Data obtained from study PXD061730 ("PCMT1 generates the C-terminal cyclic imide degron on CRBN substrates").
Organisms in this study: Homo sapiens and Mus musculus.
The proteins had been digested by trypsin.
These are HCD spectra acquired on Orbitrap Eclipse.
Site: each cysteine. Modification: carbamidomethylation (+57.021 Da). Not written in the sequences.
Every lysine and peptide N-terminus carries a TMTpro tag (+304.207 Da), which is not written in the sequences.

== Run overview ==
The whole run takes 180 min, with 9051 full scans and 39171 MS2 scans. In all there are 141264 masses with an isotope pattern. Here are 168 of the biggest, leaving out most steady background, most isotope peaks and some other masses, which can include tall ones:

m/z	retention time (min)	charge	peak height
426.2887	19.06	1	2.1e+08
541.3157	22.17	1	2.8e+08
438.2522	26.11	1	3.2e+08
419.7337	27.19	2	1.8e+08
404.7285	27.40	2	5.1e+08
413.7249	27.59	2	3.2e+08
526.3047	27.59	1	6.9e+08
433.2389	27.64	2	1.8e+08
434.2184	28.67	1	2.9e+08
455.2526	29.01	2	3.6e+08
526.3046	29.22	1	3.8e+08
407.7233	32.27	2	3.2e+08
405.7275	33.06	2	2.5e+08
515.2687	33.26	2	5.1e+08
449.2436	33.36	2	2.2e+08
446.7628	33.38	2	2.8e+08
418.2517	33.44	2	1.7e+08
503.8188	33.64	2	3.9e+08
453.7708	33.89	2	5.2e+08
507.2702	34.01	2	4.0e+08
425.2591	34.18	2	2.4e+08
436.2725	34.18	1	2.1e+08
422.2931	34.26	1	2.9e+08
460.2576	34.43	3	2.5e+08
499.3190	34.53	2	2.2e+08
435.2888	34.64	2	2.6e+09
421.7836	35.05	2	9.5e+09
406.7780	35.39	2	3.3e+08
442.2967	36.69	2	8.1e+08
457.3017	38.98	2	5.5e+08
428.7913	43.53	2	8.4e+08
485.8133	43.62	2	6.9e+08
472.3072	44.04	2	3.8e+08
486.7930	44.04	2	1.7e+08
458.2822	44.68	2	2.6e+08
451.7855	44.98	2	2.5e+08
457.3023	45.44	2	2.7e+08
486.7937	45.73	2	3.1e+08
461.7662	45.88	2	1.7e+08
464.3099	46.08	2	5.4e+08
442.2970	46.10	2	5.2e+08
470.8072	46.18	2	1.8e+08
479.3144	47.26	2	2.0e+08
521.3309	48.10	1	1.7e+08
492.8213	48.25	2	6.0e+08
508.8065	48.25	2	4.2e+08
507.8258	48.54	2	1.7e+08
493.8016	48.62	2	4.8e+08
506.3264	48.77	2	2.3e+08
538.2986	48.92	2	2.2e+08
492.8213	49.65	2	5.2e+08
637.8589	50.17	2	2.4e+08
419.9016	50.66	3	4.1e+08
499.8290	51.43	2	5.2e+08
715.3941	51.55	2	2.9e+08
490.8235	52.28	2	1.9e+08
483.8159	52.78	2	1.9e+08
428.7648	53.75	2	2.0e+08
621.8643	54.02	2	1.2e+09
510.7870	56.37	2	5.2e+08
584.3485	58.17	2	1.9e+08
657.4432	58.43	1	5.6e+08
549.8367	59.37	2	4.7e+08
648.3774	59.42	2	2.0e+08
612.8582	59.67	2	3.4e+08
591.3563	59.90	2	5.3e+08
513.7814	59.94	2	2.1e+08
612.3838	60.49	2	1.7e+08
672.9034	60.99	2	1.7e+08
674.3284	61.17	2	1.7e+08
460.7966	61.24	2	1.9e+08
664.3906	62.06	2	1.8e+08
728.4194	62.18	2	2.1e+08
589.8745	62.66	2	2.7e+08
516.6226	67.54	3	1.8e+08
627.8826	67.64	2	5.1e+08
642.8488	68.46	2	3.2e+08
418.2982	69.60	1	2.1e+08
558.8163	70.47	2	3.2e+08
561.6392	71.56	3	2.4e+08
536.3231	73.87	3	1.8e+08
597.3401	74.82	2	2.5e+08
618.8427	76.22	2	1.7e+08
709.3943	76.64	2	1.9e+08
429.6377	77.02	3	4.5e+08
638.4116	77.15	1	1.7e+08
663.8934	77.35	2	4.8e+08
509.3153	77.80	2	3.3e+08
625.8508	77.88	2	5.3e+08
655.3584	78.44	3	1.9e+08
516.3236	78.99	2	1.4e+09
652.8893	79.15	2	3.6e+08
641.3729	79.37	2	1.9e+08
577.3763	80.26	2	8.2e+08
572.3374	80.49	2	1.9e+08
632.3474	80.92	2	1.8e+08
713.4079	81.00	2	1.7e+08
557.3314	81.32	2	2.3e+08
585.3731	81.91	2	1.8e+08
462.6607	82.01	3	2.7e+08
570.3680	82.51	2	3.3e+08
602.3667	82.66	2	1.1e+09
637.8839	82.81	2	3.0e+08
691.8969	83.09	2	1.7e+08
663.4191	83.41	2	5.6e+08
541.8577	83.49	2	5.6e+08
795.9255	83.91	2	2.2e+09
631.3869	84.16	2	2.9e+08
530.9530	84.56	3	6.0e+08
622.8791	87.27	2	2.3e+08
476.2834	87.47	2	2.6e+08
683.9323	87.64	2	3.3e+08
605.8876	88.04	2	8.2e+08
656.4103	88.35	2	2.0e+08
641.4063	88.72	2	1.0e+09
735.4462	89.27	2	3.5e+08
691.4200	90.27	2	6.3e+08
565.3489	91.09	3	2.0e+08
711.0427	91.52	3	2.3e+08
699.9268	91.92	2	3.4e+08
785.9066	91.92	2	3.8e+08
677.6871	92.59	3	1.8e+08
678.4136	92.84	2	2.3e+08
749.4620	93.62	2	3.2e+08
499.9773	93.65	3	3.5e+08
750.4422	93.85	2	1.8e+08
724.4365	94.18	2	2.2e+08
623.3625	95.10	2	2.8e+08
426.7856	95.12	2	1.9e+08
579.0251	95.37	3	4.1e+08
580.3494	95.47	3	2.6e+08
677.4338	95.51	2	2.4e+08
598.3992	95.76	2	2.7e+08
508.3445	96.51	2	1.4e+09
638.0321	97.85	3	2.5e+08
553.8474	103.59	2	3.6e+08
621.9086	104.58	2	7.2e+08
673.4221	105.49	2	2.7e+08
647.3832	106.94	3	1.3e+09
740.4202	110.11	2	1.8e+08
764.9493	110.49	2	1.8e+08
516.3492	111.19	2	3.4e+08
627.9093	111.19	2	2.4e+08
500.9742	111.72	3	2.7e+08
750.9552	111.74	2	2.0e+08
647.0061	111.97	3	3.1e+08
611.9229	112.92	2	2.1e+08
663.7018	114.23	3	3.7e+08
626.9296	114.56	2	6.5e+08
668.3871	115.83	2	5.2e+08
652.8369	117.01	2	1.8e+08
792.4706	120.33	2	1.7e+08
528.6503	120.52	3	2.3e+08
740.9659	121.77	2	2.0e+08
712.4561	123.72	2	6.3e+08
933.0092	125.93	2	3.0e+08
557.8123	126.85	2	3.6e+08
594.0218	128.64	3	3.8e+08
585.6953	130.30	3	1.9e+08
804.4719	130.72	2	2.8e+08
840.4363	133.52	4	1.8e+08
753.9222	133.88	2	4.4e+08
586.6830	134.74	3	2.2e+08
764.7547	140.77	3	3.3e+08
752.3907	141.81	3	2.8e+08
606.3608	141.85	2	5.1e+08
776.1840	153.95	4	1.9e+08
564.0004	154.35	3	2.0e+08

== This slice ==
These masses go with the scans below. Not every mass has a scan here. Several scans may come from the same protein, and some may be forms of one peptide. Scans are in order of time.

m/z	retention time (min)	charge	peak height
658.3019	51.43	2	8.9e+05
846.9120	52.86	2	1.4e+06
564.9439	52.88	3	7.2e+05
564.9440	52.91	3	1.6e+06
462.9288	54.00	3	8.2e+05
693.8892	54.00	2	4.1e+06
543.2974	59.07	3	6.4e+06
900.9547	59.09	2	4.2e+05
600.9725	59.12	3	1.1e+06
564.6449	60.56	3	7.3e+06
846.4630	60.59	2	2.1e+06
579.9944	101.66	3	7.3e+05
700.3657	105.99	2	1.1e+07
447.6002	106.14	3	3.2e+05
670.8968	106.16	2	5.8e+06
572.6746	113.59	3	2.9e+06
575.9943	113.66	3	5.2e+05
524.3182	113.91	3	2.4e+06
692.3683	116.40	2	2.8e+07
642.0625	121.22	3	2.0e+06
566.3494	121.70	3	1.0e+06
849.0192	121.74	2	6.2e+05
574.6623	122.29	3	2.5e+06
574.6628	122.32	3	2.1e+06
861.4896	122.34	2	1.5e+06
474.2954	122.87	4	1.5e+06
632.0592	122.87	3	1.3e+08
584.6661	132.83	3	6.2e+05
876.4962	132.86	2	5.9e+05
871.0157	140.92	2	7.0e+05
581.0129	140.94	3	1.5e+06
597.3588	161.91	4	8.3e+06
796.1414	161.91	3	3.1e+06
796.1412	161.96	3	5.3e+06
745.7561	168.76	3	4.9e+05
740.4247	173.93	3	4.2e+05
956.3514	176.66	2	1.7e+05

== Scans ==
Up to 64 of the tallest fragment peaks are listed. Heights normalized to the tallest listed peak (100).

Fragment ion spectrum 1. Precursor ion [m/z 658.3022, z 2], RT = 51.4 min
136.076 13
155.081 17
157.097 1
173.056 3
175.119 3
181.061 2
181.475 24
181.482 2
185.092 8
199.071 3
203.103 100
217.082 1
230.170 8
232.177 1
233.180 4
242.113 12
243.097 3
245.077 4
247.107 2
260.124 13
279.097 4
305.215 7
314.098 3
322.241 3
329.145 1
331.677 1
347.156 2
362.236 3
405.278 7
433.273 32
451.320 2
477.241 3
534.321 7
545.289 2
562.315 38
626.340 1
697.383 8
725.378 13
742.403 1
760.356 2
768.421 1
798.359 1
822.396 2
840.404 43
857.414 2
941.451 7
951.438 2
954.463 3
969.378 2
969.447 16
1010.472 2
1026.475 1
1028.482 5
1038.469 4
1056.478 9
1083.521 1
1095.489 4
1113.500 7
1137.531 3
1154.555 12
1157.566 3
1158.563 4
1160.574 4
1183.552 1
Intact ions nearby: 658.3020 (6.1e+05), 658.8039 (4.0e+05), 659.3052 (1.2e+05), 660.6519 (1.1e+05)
Assigned peaks:
* 203.103 = y2
* 840.404 = b4
* 562.315 = b2
* 433.273 = b1
* 155.081 = int. GP
* 969.447 = b5
* 260.124 = y3
* 136.076 = imm Y
* 725.378 = b3
* 242.113 = y3-H2O
* 1056.478 = b6
* 185.092 = y2-H2O
* 697.383 = a3
* 534.321 = a2
* 305.215 = tag ion
* 405.278 = a1
* 941.451 = a5
* 1113.500 = b7
* 1028.482 = a6
* 1038.469 = b6-H2O
* 279.097 = int. YD
* 1095.489 = b7-H2O
* 245.077 = int. DE
* 199.071 = int. ES-H2O
* 347.156 = y4
* 822.396 = b4-H2O
* 951.438 = b5-H2O
* 545.289 = b2-NH3
* 329.145 = y4-H2O
* 217.082 = int. ES
Proposed peptide: QEYDESGPS, very strong, 99%
Protein: Actin, cytoplasmic 2 (Actg1, P63260) (or a close relative)

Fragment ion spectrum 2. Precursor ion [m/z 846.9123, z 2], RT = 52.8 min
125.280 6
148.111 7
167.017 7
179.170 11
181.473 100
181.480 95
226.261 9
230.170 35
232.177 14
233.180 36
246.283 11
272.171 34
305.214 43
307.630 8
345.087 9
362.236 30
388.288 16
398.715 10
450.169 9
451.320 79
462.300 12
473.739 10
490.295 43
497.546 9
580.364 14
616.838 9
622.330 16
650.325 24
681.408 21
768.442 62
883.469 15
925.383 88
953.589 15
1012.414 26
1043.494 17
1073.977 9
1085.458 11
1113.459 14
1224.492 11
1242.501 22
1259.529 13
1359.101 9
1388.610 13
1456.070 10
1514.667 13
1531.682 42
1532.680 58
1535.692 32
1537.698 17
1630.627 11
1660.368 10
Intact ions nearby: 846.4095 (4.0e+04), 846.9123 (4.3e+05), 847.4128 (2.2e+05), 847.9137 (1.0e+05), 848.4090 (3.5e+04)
Assigned peaks:
* 925.383 = b5
* 451.320 = y1
* 768.442 = y4
* 490.295 = b2
* 305.214 = tag ion
* 362.236 = b1
* 1012.414 = b6
* 650.325 = b3
* 1242.501 = b8
* 681.408 = y3
* 1043.494 = y6
* 622.330 = a3
* 883.469 = y5
* 1113.459 = b7
* 580.364 = y2
* 462.300 = a2
* 1224.492 = b8-H2O
Proposed peptide: GQCCDSTEK, very strong, 99%
Protein: Transcriptional regulator ATRX (Atrx, Q61687)

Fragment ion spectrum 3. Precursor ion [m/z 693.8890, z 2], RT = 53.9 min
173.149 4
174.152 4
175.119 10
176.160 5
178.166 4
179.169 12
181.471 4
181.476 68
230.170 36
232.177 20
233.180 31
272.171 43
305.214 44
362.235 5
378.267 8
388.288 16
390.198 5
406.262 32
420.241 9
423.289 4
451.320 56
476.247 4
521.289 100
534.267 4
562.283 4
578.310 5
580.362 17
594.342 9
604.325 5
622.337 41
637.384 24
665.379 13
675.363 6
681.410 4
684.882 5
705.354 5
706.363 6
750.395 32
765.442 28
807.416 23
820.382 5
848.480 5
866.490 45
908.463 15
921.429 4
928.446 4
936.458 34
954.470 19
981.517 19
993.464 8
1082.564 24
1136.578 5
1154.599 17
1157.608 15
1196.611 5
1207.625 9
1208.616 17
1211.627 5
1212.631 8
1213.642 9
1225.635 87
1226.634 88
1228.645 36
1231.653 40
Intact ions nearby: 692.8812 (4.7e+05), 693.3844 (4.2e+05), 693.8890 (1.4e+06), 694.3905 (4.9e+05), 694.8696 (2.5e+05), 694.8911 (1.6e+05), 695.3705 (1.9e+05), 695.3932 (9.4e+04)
Assigned peaks:
* 521.289 = b2
* 451.320 = y1
* 866.490 = y6
* 305.214 = tag ion
* 622.337 = b3
* 936.458 = b7
* 406.262 = b1
* 750.395 = b5
* 765.442 = y5
* 637.384 = y3
* 807.416 = b6
* 981.517 = y7
* 580.362 = y2
* 908.463 = a7
* 594.342 = a3
* 378.267 = a1
* 675.363 = b4-H2O
* 604.325 = b3-H2O
* 848.480 = y6-H2O
* 684.882 = precursor-H2O(2+)
Proposed peptide: TDTAGGEK, very strong, 99%
Protein: Transcriptional regulator ATRX (Atrx, Q61687)

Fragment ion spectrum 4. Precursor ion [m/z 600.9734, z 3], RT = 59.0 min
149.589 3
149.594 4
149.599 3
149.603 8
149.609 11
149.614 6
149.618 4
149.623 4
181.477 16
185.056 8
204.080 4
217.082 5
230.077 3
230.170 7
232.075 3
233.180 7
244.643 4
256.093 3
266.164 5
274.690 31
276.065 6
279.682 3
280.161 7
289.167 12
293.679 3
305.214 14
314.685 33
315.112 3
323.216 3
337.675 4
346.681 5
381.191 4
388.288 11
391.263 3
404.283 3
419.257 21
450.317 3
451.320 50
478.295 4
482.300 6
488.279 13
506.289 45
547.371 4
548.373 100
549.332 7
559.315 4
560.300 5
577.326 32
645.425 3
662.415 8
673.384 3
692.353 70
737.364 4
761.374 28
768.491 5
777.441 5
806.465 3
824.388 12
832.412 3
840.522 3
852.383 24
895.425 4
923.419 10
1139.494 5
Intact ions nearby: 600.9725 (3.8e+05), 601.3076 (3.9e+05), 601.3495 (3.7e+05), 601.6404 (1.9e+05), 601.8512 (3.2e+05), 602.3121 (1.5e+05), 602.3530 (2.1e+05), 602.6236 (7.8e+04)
Assigned peaks:
* 548.373 = y2
* 692.353 = b4
* 451.320 = y1
* 506.289 = b2
* 577.326 = b3
* 274.690 = y2(2+)
* 852.383 = b5
* 419.257 = b1
* 305.214 = tag ion
* 488.279 = b2-H2O
* 824.388 = a5
* 923.419 = b6
* 662.415 = y3
* 549.332 = a3
* 276.065 = int. DC
* 1139.494 = b8
* 777.441 = y4
* 560.300 = b3-NH3
* 217.082 = int. TD
* 895.425 = a6
* 559.315 = b3-H2O
* 478.295 = a2
* 204.080 = int. CA-CO
* 232.075 = int. CA
* 230.077 = int. DN
* 391.263 = a1
Proposed peptide: NSADCATDNPK, very strong, 99%
Protein: Transcriptional regulator ATRX (Atrx, Q61687)

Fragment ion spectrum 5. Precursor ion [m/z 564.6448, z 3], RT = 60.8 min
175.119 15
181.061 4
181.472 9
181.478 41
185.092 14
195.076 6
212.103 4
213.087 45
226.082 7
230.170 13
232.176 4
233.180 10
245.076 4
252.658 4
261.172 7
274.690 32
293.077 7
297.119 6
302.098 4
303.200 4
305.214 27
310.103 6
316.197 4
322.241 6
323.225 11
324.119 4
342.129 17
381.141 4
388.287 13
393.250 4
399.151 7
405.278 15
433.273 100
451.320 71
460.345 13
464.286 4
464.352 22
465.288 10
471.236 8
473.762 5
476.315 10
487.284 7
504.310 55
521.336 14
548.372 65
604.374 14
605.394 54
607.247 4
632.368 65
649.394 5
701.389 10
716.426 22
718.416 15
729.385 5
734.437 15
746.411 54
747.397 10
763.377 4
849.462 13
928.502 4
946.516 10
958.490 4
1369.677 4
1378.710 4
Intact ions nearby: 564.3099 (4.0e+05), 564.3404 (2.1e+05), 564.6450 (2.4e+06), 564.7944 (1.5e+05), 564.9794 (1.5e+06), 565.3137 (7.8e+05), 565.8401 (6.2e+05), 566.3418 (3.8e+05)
Assigned peaks:
* 433.273 = b1
* 451.320 = y1
* 548.372 = y2
* 632.368 = b3
* 504.310 = b2
* 605.394 = y3
* 746.411 = b4
* 213.087 = int. PD
* 274.690 = y2(2+)
* 305.214 = tag ion
* 716.426 = y4-H2O
* 342.129 = int. PDE
* 734.437 = y4
* 405.278 = a1
* 718.416 = a4
* 185.092 = int. PD-CO
* 604.374 = a3
* 849.462 = y5
* 946.516 = y6
* 476.315 = a2
* 487.284 = b2-NH3
* 399.151 = int. PDEG
* 729.385 = b4-NH3
* 473.762 = y6(2+)
* 302.098 = int. DEG
* 958.490 = b6
* 245.076 = int. DE
* 212.103 = int. NP
* 324.119 = int. PDE-H2O
* 303.200 = y3(2+)
* 928.502 = y6-H2O
Proposed peptide: QAQNPDEGPK, very strong, 99%
Protein: Adaptin ear-binding coat-associated protein 2 (Necap2, Q9D1J1)

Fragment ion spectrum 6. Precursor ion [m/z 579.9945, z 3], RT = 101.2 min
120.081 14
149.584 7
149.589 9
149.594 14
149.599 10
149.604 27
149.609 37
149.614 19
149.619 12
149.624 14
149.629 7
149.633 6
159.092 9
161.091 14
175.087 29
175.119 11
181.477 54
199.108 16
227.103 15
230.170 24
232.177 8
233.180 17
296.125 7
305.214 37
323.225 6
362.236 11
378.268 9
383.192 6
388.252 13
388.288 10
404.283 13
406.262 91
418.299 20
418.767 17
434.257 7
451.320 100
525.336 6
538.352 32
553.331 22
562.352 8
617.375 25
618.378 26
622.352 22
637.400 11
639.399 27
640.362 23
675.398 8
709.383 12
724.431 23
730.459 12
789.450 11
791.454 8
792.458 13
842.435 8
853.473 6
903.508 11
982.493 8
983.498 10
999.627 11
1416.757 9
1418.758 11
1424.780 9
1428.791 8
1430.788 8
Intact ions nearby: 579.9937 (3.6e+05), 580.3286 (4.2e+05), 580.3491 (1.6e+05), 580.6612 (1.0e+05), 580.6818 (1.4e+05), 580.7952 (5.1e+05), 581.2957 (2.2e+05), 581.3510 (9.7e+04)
Assigned peaks:
* 451.320 = y1
* 406.262 = b1
* 305.214 = tag ion
* 538.352 = y2
* 639.399 = y3
* 640.362 = b3
* 553.331 = b2
* 622.352 = b3-H2O
* 120.081 = imm F
* 983.498 = b6-H2O+i
* 159.092 = imm W
* 378.268 = a1
* 982.493 = b6-H2O
* 842.435 = b4
* 525.336 = a2
Proposed peptide: TFSW(+15.99)ASVTSK, strong, 90%
Protein: Ras GTPase-activating protein-binding protein 1 (G3bp1, P97855)

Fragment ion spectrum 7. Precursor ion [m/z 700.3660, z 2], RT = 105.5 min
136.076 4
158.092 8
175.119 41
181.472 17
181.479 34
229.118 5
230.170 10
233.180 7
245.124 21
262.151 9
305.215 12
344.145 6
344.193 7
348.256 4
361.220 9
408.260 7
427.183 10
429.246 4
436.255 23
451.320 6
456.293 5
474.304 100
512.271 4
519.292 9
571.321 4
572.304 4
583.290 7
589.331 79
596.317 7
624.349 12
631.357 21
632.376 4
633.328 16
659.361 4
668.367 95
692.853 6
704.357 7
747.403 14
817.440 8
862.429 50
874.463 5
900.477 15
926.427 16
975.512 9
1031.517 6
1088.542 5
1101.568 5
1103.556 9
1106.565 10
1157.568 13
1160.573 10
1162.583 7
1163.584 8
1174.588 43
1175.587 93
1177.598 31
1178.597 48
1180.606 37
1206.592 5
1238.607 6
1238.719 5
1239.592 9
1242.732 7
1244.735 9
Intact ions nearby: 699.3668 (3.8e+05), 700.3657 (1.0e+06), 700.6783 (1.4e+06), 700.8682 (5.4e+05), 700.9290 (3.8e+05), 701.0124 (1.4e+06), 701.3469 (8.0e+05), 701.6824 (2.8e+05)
Assigned peaks:
* 474.304 = y4
* 668.367 = precursor-CH4SO(2+)
* 589.331 = y5
* 862.429 = b5-CH4SO
* 175.119 = y1
* 436.255 = b1
* 245.124 = y2-NH3
* 926.427 = b5
* 900.477 = y8-CH4SO
* 747.403 = b4-CH4SO
* 305.215 = tag ion
* 975.512 = b6-CH4SO
* 262.151 = y2
* 361.220 = y3
* 519.292 = b2-CH4SO
* 817.440 = y7
* 158.092 = y1-NH3
* 583.290 = b2
* 408.260 = a1
* 704.357 = y6
* 344.193 = y3-NH3
* 344.145 = int. LDD
* 229.118 = int. LD
* 456.293 = y4-H2O
* 632.376 = b3-CH4SO
* 571.321 = y5-H2O
* 572.304 = y5-NH3
Proposed peptide: MM(+15.99)LDDIVSR, very strong, 98%
Protein: Far upstream element-binding protein 2 (Khsrp, Q3U0V1)

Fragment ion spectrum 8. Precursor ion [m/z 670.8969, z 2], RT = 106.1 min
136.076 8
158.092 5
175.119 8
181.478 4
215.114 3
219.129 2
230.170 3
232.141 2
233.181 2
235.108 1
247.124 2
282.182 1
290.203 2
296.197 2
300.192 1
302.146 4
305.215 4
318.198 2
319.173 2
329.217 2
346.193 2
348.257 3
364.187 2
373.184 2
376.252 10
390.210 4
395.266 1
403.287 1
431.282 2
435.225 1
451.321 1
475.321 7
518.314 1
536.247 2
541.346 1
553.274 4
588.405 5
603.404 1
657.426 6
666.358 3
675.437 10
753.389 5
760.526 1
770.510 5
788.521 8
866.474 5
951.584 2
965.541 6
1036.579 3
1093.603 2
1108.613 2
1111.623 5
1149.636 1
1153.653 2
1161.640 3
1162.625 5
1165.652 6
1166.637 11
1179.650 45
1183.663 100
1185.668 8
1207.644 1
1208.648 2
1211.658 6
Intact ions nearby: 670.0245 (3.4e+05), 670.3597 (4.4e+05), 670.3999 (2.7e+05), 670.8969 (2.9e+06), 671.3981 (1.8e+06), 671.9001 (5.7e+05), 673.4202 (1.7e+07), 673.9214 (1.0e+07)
Assigned peaks:
* 376.252 = b1
* 675.437 = b4
* 788.521 = b5
* 175.119 = y1
* 136.076 = imm Y
* 475.321 = b2
* 965.541 = y9
* 657.426 = b4-H2O
* 866.474 = y8
* 588.405 = b3
* 753.389 = y7
* 158.092 = y1-NH3
* 770.510 = b5-H2O
* 305.215 = tag ion
* 553.274 = y5
* 390.210 = y4
* 302.146 = y3-NH3
* 348.257 = a1
* 666.358 = y6
* 215.114 = y2-NH3
* 319.173 = y3
* 951.584 = b6
* 232.141 = y2
* 373.184 = y4-NH3
* 364.187 = int. SLY
* 536.247 = y5-NH3
* 300.192 = int. VLS
* 760.526 = a5
* 435.225 = int. SLYA
* 282.182 = int. VLS-H2O
Proposed peptide: AVLSLYASGR, very strong, 99%
Protein: Actin, cytoplasmic 2 (Actg1, P63260) (or a close relative)

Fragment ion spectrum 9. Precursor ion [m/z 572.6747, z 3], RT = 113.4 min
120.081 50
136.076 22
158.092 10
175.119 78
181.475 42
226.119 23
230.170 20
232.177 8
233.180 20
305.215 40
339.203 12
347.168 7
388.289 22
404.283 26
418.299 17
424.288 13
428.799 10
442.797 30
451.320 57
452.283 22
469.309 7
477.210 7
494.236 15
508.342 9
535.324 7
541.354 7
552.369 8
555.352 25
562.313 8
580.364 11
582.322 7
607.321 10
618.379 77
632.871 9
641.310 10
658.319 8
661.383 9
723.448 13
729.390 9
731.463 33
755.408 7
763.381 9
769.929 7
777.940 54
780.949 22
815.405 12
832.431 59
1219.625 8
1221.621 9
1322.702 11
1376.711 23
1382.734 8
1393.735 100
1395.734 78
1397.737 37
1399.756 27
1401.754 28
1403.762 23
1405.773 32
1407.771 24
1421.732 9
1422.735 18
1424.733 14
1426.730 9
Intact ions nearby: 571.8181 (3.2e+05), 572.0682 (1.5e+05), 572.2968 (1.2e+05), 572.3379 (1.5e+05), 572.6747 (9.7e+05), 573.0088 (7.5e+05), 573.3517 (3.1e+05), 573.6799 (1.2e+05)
Assigned peaks:
* 175.119 = y1
* 832.431 = y7
* 120.081 = imm F
* 305.215 = tag ion
* 442.797 = b2(2+)
* 555.352 = b4(2+)
* 452.283 = b1
* 494.236 = y4
* 424.288 = a1
* 339.203 = int. PQI
* 815.405 = y7-NH3
* 607.321 = y5
* 158.092 = y1-NH3
* 632.871 = y8(2+)
* 658.319 = int. PQIFGD
* 477.210 = y4-NH3
* 347.168 = y3
Proposed peptide: FKPQIFGDR, very strong, 99%
Protein: Protein argonaute-1 (Ago1, Q8CJG1)

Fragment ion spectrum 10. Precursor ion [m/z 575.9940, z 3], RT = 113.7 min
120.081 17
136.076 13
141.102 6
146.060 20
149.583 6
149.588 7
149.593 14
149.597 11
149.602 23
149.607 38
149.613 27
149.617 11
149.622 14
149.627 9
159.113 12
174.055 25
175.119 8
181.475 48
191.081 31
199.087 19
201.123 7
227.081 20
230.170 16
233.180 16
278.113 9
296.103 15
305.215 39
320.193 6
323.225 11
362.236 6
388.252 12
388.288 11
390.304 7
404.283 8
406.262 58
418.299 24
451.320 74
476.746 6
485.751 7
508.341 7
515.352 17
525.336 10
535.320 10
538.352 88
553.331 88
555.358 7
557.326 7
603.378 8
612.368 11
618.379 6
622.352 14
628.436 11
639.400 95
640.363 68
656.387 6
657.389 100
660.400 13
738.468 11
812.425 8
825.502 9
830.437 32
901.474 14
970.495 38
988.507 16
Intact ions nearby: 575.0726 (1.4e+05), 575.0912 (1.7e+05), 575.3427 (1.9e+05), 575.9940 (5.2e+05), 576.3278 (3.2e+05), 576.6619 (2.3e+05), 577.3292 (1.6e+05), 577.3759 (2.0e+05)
Compared with scan 6, this peptide measures about 12.00 Da lighter. Recurring here: that scan's b1, b2, b3, y1, y2 and y3. Shifted by that mass: that scan's b4 to 830.437.
Assigned peaks:
* 639.400 = y3
* 553.331 = b2
* 538.352 = y2
* 451.320 = y1
* 640.363 = b3
* 406.262 = b1
* 305.215 = tag ion
* 970.495 = b6-H2O
* 830.437 = b4
* 120.081 = imm F
* 988.507 = b6
* 622.352 = b3-H2O
* 901.474 = b5
* 738.468 = y4
* 612.368 = a3
* 535.320 = b2-H2O
* 525.336 = a2
* 278.113 = int. SW(+3.99)
* 825.502 = y5
* 812.425 = b4-H2O
* 201.123 = int. VT
Proposed peptide: TFSW(+3.99)ASVTSK, strong, 90%
Protein: Ras GTPase-activating protein-binding protein 1 (G3bp1, P97855)

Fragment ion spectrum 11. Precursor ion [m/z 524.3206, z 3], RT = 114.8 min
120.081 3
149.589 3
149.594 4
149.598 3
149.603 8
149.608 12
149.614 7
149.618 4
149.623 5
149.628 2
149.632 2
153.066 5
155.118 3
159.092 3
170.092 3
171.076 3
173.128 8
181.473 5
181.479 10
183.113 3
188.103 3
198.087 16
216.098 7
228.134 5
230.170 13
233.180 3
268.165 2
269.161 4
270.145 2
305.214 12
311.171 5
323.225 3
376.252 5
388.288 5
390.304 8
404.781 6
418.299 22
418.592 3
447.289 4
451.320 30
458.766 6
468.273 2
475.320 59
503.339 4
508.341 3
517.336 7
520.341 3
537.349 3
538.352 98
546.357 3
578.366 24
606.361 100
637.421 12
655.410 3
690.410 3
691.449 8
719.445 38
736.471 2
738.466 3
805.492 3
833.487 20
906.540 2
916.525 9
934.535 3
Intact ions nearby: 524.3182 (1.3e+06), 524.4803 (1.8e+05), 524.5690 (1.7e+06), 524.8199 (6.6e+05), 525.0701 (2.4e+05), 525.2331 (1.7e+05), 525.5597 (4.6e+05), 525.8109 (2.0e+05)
Assigned peaks:
* 606.361 = b3
* 538.352 = y2
* 475.320 = b2
* 719.445 = b4
* 451.320 = y1
* 578.366 = a3
* 418.299 = b1
* 833.487 = b5
* 198.087 = int. NT-H2O
* 305.214 = tag ion
* 637.421 = y3
* 916.525 = b6-H2O
* 390.304 = a1
* 691.449 = a4
* 216.098 = int. NT
* 228.134 = int. LN
* 934.535 = b6
* 520.341 = y2-H2O
* 738.466 = y4
* 805.492 = a5
* 188.103 = int. NT-CO
* 906.540 = a6
Proposed peptide: LGMLNTVSK, very strong, 99%
Protein: Endophilin-A3 (Sh3gl3, Q62421)

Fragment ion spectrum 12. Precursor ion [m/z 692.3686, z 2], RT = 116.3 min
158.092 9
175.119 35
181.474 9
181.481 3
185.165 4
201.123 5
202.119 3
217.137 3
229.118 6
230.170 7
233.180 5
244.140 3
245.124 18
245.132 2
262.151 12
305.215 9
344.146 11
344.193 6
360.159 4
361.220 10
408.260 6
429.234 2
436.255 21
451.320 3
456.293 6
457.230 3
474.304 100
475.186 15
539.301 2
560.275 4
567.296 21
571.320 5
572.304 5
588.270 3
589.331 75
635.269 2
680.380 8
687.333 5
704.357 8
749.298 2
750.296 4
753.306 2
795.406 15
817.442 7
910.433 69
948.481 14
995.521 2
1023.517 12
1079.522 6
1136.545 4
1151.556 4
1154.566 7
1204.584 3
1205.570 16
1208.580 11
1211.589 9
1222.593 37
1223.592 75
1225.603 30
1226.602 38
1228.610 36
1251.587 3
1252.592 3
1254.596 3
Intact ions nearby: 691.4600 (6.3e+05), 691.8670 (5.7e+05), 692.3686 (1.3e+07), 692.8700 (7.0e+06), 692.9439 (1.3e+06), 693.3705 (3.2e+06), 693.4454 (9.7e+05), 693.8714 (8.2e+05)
Compared with scan 7, the neutral mass is about 15.99 Da lighter. The peaks in common include that scan's b1, y1, y2, y3, y4, y5, y6 and y7. Shifted by that mass: that scan's b2 to 567.296, b5 to 910.433.
Assigned peaks:
* 474.304 = y4
* 589.331 = y5
* 910.433 = b5
* 175.119 = y1
* 436.255 = b1
* 567.296 = b2
* 245.124 = y2-NH3
* 475.186 = int. MLDD
* 795.406 = b4
* 948.481 = y8
* 262.151 = y2
* 1023.517 = b6
* 344.146 = int. LDD
* 361.220 = y3
* 158.092 = y1-NH3
* 305.215 = tag ion
* 704.357 = y6
* 680.380 = b3
* 817.442 = y7
* 344.193 = y3-NH3
* 408.260 = a1
* 229.118 = int. LD
* 456.293 = y4-H2O
* 572.304 = y5-NH3
* 571.320 = y5-H2O
* 687.333 = y6-NH3
* 201.123 = int. LD-CO
* 360.159 = int. MLD
* 217.137 = int. ML-CO
* 244.140 = y2-H2O
* 457.230 = int. LDDI
* 995.521 = a6
* 539.301 = a2
* 245.132 = int. ML
Proposed peptide: MMLDDIVSR, very strong, 99%
Protein: Far upstream element-binding protein 2 (Khsrp, Q3U0V1)

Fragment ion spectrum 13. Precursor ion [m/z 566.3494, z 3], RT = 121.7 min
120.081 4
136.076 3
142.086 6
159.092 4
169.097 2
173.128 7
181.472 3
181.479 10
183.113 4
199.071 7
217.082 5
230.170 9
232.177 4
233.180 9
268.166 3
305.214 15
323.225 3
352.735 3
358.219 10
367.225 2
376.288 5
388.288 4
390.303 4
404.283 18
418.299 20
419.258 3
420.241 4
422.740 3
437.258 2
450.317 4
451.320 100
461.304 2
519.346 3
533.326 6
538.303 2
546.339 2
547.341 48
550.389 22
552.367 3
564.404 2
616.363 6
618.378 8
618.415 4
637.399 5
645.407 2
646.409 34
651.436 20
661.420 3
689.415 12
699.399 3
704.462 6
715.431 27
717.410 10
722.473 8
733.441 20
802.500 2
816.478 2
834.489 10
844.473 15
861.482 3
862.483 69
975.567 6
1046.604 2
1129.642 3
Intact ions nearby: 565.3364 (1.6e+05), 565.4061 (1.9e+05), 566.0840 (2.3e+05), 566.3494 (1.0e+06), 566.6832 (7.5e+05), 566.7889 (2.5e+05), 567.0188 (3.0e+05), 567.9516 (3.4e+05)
Assigned peaks:
* 451.320 = y1
* 862.483 = b5
* 547.341 = b2
* 646.409 = b3
* 715.431 = b4-H2O
* 550.389 = y2
* 651.436 = y3
* 418.299 = b1
* 733.441 = b4
* 305.214 = tag ion
* 844.473 = b5-H2O
* 834.489 = a5
* 722.473 = y4
* 199.071 = int. SE-H2O
* 704.462 = y4-H2O
* 975.567 = b6
* 217.082 = int. SE
* 618.415 = a3
* 390.303 = a1
* 1129.642 = b8-H2O
* 519.346 = a2
* 352.735 = y4-H2O(2+)
* 1046.604 = b7
Proposed peptide: LEVSELATVK, very strong, 99%
Protein: Transcriptional regulator ATRX (Atrx, Q61687)

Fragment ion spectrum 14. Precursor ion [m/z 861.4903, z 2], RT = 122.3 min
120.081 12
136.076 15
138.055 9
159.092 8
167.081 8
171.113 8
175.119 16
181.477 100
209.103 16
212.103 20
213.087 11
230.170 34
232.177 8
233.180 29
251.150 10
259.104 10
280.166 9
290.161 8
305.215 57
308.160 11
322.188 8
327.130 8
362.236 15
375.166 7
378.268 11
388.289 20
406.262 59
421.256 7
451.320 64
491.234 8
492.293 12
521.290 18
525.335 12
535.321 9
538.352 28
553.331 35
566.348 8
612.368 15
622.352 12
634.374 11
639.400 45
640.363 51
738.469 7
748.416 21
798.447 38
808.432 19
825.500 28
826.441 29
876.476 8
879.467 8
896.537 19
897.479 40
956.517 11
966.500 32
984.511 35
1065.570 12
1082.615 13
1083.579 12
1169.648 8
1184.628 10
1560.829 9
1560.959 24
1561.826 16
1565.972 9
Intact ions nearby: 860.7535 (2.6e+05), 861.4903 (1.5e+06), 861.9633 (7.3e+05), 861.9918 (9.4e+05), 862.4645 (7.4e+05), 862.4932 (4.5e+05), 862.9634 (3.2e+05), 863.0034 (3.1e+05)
Relative to scan 10, this peptide measures about 3.99 Da lighter. The peaks in common include scan 10's b1, b2, b3, y1, y2, y3, y4 and y5. Moved by the same mass: scan 10's b4 to 826.441, b5 to 897.479, b6 to 984.511.
Assigned peaks:
* 451.320 = y1
* 406.262 = b1
* 305.215 = tag ion
* 640.363 = b3
* 639.400 = y3
* 897.479 = b5
* 798.447 = a4
* 553.331 = b2
* 984.511 = b6
* 966.500 = b6-H2O
* 826.441 = b4
* 825.500 = y5
* 538.352 = y2
* 896.537 = y6
* 808.432 = b4-H2O
* 612.368 = a3
* 1082.615 = y7
* 120.081 = imm F
* 1065.570 = b7-H2O
* 1083.579 = b7
* 622.352 = b3-H2O
* 525.335 = a2
* 378.268 = a1
* 956.517 = a6
* 1184.628 = b8
* 535.321 = b2-H2O
* 159.092 = imm W
* 879.467 = b5-H2O
* 1169.648 = y8
* 738.469 = y4
Proposed peptide: TFSWASVTSK, very strong, 99%
Protein: Ras GTPase-activating protein-binding protein 1 (G3bp1, P97855)

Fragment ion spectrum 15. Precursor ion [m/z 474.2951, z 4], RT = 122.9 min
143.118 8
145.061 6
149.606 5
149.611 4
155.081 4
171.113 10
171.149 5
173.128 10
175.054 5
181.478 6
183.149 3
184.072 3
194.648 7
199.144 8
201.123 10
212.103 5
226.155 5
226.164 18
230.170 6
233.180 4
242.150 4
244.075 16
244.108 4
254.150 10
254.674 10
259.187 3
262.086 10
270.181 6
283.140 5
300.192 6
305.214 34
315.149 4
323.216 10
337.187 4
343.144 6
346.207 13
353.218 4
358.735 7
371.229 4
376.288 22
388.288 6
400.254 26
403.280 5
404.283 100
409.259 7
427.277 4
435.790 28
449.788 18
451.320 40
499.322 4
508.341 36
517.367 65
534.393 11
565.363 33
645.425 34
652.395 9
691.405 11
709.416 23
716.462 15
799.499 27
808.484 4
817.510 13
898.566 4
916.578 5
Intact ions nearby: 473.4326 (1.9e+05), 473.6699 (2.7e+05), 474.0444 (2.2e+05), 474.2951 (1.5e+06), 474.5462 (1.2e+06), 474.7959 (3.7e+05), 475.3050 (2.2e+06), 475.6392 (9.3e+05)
Assigned peaks:
* 404.283 = b1
* 517.367 = b2
* 451.320 = y1
* 508.341 = y2
* 645.425 = b3
* 305.214 = tag ion
* 565.363 = y3
* 799.499 = b5-H2O
* 709.416 = y5
* 376.288 = a1
* 226.164 = y1(2+)
* 716.462 = b4
* 817.510 = b5
* 346.207 = y5-H2O(2+)
* 691.405 = y5-H2O
* 171.113 = int. VA
* 173.128 = int. TV-CO
* 254.674 = y2(2+)
* 201.123 = int. TV
* 652.395 = y4
* 143.118 = int. VA-CO
* 199.144 = int. VV
* 300.192 = int. TVV
* 145.061 = int. GS
* 270.181 = int. VVA
* 916.578 = b6
* 171.149 = int. VV-CO
* 808.484 = y6
* 898.566 = b6-H2O
* 242.150 = int. LQ
* 371.229 = int. ATVV
Proposed peptide: VLQATVVAVGSGGK, very strong, 99%
Protein: 10 kDa heat shock protein, mitochondrial (Hspe1, Q64433)

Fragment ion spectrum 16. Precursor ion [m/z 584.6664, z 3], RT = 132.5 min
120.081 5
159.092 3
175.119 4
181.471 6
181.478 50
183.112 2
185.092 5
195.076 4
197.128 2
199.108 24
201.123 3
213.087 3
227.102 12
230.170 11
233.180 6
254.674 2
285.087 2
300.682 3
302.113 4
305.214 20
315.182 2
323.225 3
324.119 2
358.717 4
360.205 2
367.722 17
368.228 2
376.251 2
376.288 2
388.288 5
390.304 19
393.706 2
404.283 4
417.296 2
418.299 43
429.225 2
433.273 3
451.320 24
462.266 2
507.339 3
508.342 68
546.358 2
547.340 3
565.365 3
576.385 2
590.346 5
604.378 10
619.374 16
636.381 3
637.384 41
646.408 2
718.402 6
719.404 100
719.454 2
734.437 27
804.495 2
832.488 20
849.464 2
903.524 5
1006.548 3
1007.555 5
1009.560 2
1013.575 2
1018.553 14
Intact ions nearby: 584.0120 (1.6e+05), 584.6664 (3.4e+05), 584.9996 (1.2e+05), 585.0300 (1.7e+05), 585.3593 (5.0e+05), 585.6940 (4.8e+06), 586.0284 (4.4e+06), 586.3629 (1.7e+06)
Assigned peaks:
* 719.404 = b3
* 508.342 = y2
* 418.299 = b1
* 637.384 = y3
* 734.437 = y4
* 451.320 = y1
* 199.108 = int. PE-CO
* 832.488 = b4
* 305.214 = tag ion
* 390.304 = a1
* 367.722 = y4(2+)
* 619.374 = y3-H2O
* 1018.553 = b6
* 227.102 = int. PE
* 604.378 = b2
* 185.092 = int. DP-CO
* 903.524 = b5
* 358.717 = y4-H2O(2+)
* 302.113 = int. WD
* 159.092 = imm W
* 213.087 = int. DP
* 849.464 = y5
* 804.495 = a4
* 576.385 = a2
* 254.674 = y2(2+)
Proposed peptide: IWDLADPEGK, very strong, 99%
Protein: Epidermal growth factor receptor substrate 15-like 1 (Eps15l1, Q60902)

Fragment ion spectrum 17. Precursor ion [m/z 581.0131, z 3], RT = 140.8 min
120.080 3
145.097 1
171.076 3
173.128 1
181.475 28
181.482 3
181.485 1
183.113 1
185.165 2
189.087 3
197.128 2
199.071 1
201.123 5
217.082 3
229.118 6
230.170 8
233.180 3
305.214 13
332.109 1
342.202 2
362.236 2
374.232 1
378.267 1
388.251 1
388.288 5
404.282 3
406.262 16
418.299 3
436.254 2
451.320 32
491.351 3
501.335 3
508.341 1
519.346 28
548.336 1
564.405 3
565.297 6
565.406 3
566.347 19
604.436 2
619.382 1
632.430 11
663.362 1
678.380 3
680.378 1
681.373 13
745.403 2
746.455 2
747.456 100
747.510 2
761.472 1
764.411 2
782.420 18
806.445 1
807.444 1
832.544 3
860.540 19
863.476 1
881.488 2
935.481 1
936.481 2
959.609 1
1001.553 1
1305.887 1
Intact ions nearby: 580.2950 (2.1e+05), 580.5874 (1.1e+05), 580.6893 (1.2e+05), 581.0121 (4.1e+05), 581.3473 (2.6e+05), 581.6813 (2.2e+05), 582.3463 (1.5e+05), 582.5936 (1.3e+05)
Assigned peaks:
* 747.456 = b4
* 451.320 = y1
* 519.346 = b2
* 566.347 = y2
* 860.540 = b5
* 782.420 = y4
* 406.262 = b1
* 681.373 = y3
* 305.214 = tag ion
* 632.430 = b3
* 229.118 = int. ID
* 201.123 = int. VT
* 832.544 = a5
* 501.335 = b2-H2O
* 491.351 = a2
* 217.082 = int. TD
* 189.087 = int. TD-CO
* 604.436 = a3
* 342.202 = int. LID
* 881.488 = y5
* 764.411 = y4-H2O
* 959.609 = b6
* 378.267 = a1
* 863.476 = y5-H2O
* 332.109 = int. TDD
* 173.128 = int. VT-CO
* 663.362 = y3-H2O
* 548.336 = y2-H2O
* 183.113 = int. VT-H2O
* 199.071 = int. TD-H2O
Proposed peptide: TLIDLVTDDK, very strong, 99%
Protein: Zinc finger E-box-binding homeobox 2 (Zeb2, Q9R0G7)

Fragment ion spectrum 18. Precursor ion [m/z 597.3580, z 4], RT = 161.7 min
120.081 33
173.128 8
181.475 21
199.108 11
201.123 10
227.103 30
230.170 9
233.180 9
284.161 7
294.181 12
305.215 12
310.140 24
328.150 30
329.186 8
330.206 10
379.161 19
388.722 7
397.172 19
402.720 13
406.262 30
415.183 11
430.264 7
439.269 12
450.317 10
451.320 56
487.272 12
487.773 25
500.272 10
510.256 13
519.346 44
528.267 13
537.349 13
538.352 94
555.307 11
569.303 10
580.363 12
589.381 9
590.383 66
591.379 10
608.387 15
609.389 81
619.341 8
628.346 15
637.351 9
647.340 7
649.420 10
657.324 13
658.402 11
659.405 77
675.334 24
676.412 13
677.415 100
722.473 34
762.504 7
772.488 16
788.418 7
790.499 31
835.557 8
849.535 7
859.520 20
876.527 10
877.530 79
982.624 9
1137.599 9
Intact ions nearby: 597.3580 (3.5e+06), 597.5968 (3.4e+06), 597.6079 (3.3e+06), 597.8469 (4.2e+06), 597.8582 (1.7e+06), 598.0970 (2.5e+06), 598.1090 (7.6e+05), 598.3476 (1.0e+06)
Assigned peaks:
* 677.415 = b4
* 538.352 = y2
* 609.389 = y3
* 877.530 = b6
* 659.405 = b4-H2O
* 590.383 = b3
* 451.320 = y1
* 519.346 = b2
* 722.473 = y4
* 120.081 = imm F
* 790.499 = b5
* 227.103 = int. PE
* 328.150 = int. PET
* 406.262 = b1
* 675.334 = int. PETSLF
* 310.140 = int. PET-H2O
* 859.520 = b6-H2O
* 772.488 = b5-H2O
* 528.267 = int. PETSL
* 305.215 = tag ion
* 199.108 = int. PE-CO
* 415.183 = int. SPET
* 201.123 = int. SL
* 591.379 = y3-H2O
* 649.420 = a4
* 982.624 = y6
* 835.557 = y5
* 173.128 = int. SL-CO
* 849.535 = a6
* 762.504 = a5
Proposed peptide: TLASLSPETSLFIIASK, very strong, 99%
Protein: Glucose-6-phosphate isomerase (Gpi, P06745)

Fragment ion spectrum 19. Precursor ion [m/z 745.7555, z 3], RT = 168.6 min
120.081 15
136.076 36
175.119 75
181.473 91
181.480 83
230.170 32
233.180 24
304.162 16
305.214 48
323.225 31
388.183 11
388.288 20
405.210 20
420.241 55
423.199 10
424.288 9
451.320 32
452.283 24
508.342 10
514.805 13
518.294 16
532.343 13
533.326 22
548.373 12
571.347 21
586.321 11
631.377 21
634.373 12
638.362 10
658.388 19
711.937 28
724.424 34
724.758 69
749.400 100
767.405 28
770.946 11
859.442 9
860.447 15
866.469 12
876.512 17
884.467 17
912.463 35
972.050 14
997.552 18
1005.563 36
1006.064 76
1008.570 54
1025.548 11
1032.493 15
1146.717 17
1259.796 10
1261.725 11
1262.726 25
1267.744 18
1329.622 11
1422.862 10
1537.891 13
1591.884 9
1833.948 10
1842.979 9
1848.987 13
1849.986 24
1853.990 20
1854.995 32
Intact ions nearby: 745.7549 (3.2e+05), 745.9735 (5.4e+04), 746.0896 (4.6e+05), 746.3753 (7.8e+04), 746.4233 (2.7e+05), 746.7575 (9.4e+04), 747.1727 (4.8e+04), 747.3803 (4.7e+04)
Assigned peaks:
* 749.400 = b4
* 175.119 = y1
* 724.758 = precursor-CH4SO(3+)+i
* 420.241 = b1
* 305.214 = tag ion
* 136.076 = imm Y
* 912.463 = b5
* 724.424 = precursor-CH4SO(3+)
* 533.326 = b2
* 631.377 = y5
* 405.210 = y3
* 997.552 = a6
* 1146.717 = y7-CH4SO
* 884.467 = a5
* 304.162 = y2
* 518.294 = y4
* 1537.891 = y10-CH4SO
* 532.343 = y6(2+)
* 634.373 = b3
* 1025.548 = b6
* 388.183 = y3-NH3
* 1422.862 = y9-CH4SO
* 1259.796 = y8-CH4SO
Proposed peptide: DLTDYLM(+15.99)KILTER, very strong, 99%
Protein: Actin, cytoplasmic 2 (Actg1, P63260) (or a close relative)

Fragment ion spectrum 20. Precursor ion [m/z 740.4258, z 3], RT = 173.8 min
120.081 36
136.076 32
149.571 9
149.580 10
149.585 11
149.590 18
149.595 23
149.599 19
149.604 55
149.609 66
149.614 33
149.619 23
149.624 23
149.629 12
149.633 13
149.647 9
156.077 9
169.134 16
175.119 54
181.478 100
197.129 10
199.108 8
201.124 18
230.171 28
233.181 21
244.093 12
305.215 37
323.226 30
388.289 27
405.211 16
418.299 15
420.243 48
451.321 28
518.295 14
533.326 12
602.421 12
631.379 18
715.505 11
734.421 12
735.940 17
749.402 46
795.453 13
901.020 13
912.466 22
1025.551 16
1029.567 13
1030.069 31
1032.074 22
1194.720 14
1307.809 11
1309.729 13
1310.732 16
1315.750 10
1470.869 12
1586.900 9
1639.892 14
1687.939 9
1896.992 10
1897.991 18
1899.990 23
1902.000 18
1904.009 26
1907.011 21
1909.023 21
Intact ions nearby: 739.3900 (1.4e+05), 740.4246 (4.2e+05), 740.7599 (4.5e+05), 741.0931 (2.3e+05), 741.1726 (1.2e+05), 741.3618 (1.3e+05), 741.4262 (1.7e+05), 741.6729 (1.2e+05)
Against scan 19, this peptide measures about 15.99 Da lighter. Recurring here: that scan's b2, b4, b5, b6, y1, y3, y4 and y5.
Assigned peaks:
* 175.119 = y1
* 420.243 = b1
* 749.402 = b4
* 305.215 = tag ion
* 136.076 = imm Y
* 912.466 = b5
* 631.379 = y5
* 735.940 = y9(2+)
* 1025.551 = b6
* 405.211 = y3
* 1194.720 = y7
* 518.295 = y4
* 734.421 = precursor-H2O(3+)
* 1470.869 = y9
* 533.326 = b2
* 1307.809 = y8
Proposed peptide: DLTDYLMKILTER, very strong, 99%
Protein: Actin, cytoplasmic 2 (Actg1, P63260) (or a close relative)

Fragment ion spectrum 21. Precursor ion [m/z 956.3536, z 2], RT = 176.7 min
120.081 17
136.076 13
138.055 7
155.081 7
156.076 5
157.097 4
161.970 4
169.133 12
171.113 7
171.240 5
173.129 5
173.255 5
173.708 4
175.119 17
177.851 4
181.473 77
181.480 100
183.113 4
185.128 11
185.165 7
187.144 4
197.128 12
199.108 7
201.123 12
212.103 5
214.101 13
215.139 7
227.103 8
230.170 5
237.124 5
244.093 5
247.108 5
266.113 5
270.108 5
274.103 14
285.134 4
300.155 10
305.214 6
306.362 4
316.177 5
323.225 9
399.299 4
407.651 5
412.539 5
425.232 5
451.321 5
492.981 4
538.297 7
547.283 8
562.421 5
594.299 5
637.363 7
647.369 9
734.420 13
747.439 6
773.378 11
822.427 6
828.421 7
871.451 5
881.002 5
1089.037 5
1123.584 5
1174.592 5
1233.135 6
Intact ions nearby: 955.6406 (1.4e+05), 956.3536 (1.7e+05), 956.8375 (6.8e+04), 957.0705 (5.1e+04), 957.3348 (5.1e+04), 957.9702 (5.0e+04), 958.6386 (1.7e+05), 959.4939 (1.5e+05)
Assigned peaks: no ion series assigned
Proposed peptide: no peptide assigned

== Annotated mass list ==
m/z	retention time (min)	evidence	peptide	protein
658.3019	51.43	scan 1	QEYDESGPS	Actg1 (or a close relative)
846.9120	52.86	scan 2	GQCCDSTEK	Atrx
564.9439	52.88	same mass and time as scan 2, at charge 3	GQCCDSTEK	Atrx
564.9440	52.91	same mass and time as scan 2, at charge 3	GQCCDSTEK	Atrx
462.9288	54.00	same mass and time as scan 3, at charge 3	TDTAGGEK	Atrx
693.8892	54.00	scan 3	TDTAGGEK	Atrx
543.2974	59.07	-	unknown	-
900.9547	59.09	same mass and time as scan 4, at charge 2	NSADCATDNPK	Atrx
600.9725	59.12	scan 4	NSADCATDNPK	Atrx
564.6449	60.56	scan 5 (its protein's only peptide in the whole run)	QAQNPDEGPK	Necap2 (rests on one peptide)
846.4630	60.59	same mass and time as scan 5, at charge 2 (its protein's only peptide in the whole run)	QAQNPDEGPK	Necap2 (rests on one peptide)
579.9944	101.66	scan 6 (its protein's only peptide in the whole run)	TFSW(+15.99)ASVTSK	G3bp1 (rests on one peptide)
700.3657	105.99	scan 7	MM(+15.99)LDDIVSR	Khsrp
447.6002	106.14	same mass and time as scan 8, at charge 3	AVLSLYASGR	Actg1 (or a close relative)
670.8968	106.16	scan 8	AVLSLYASGR	Actg1 (or a close relative)
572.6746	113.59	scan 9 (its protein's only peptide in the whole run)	FKPQIFGDR	Ago1 (rests on one peptide)
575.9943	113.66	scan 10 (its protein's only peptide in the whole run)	TFSW(+3.99)ASVTSK	G3bp1 (rests on one peptide)
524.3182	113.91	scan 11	LGMLNTVSK	Sh3gl3
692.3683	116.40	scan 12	MMLDDIVSR	Khsrp
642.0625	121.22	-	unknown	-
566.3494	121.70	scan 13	LEVSELATVK	Atrx
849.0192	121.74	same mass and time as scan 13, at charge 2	LEVSELATVK	Atrx
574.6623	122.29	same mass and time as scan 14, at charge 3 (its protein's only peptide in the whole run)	TFSWASVTSK	G3bp1 (rests on one peptide)
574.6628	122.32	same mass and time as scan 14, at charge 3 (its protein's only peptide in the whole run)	TFSWASVTSK	G3bp1 (rests on one peptide)
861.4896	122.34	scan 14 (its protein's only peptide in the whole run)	TFSWASVTSK	G3bp1 (rests on one peptide)
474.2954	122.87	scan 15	VLQATVVAVGSGGK	Hspe1
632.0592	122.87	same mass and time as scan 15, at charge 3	VLQATVVAVGSGGK	Hspe1
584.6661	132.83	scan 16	IWDLADPEGK	Eps15l1
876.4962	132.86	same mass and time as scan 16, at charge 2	IWDLADPEGK	Eps15l1
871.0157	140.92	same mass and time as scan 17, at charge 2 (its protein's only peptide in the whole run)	TLIDLVTDDK	Zeb2 (rests on one peptide)
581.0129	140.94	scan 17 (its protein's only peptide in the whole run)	TLIDLVTDDK	Zeb2 (rests on one peptide)
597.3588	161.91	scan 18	TLASLSPETSLFIIASK	Gpi
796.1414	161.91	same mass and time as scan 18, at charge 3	TLASLSPETSLFIIASK	Gpi
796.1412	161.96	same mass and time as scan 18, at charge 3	TLASLSPETSLFIIASK	Gpi
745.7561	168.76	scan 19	DLTDYLM(+15.99)KILTER	Actg1 (or a close relative)
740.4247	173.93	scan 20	DLTDYLMKILTER	Actg1 (or a close relative)
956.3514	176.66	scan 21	unknown	-

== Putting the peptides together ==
- Scans 1, 8, 19 and 20: 3 peptides of Actin, cytoplasmic 2 (Actg1, P63260). These scans cover residues 138-147, 184-196 and 360-368 of its 375 residues. Each could also come from a close relative.
- Scans 2, 3, 4 and 13: 4 peptides of Transcriptional regulator ATRX (Atrx, Q61687). These scans cover residues 690-700, 1017-1024, 1098-1106 and 1636-1645 of its 2476 residues.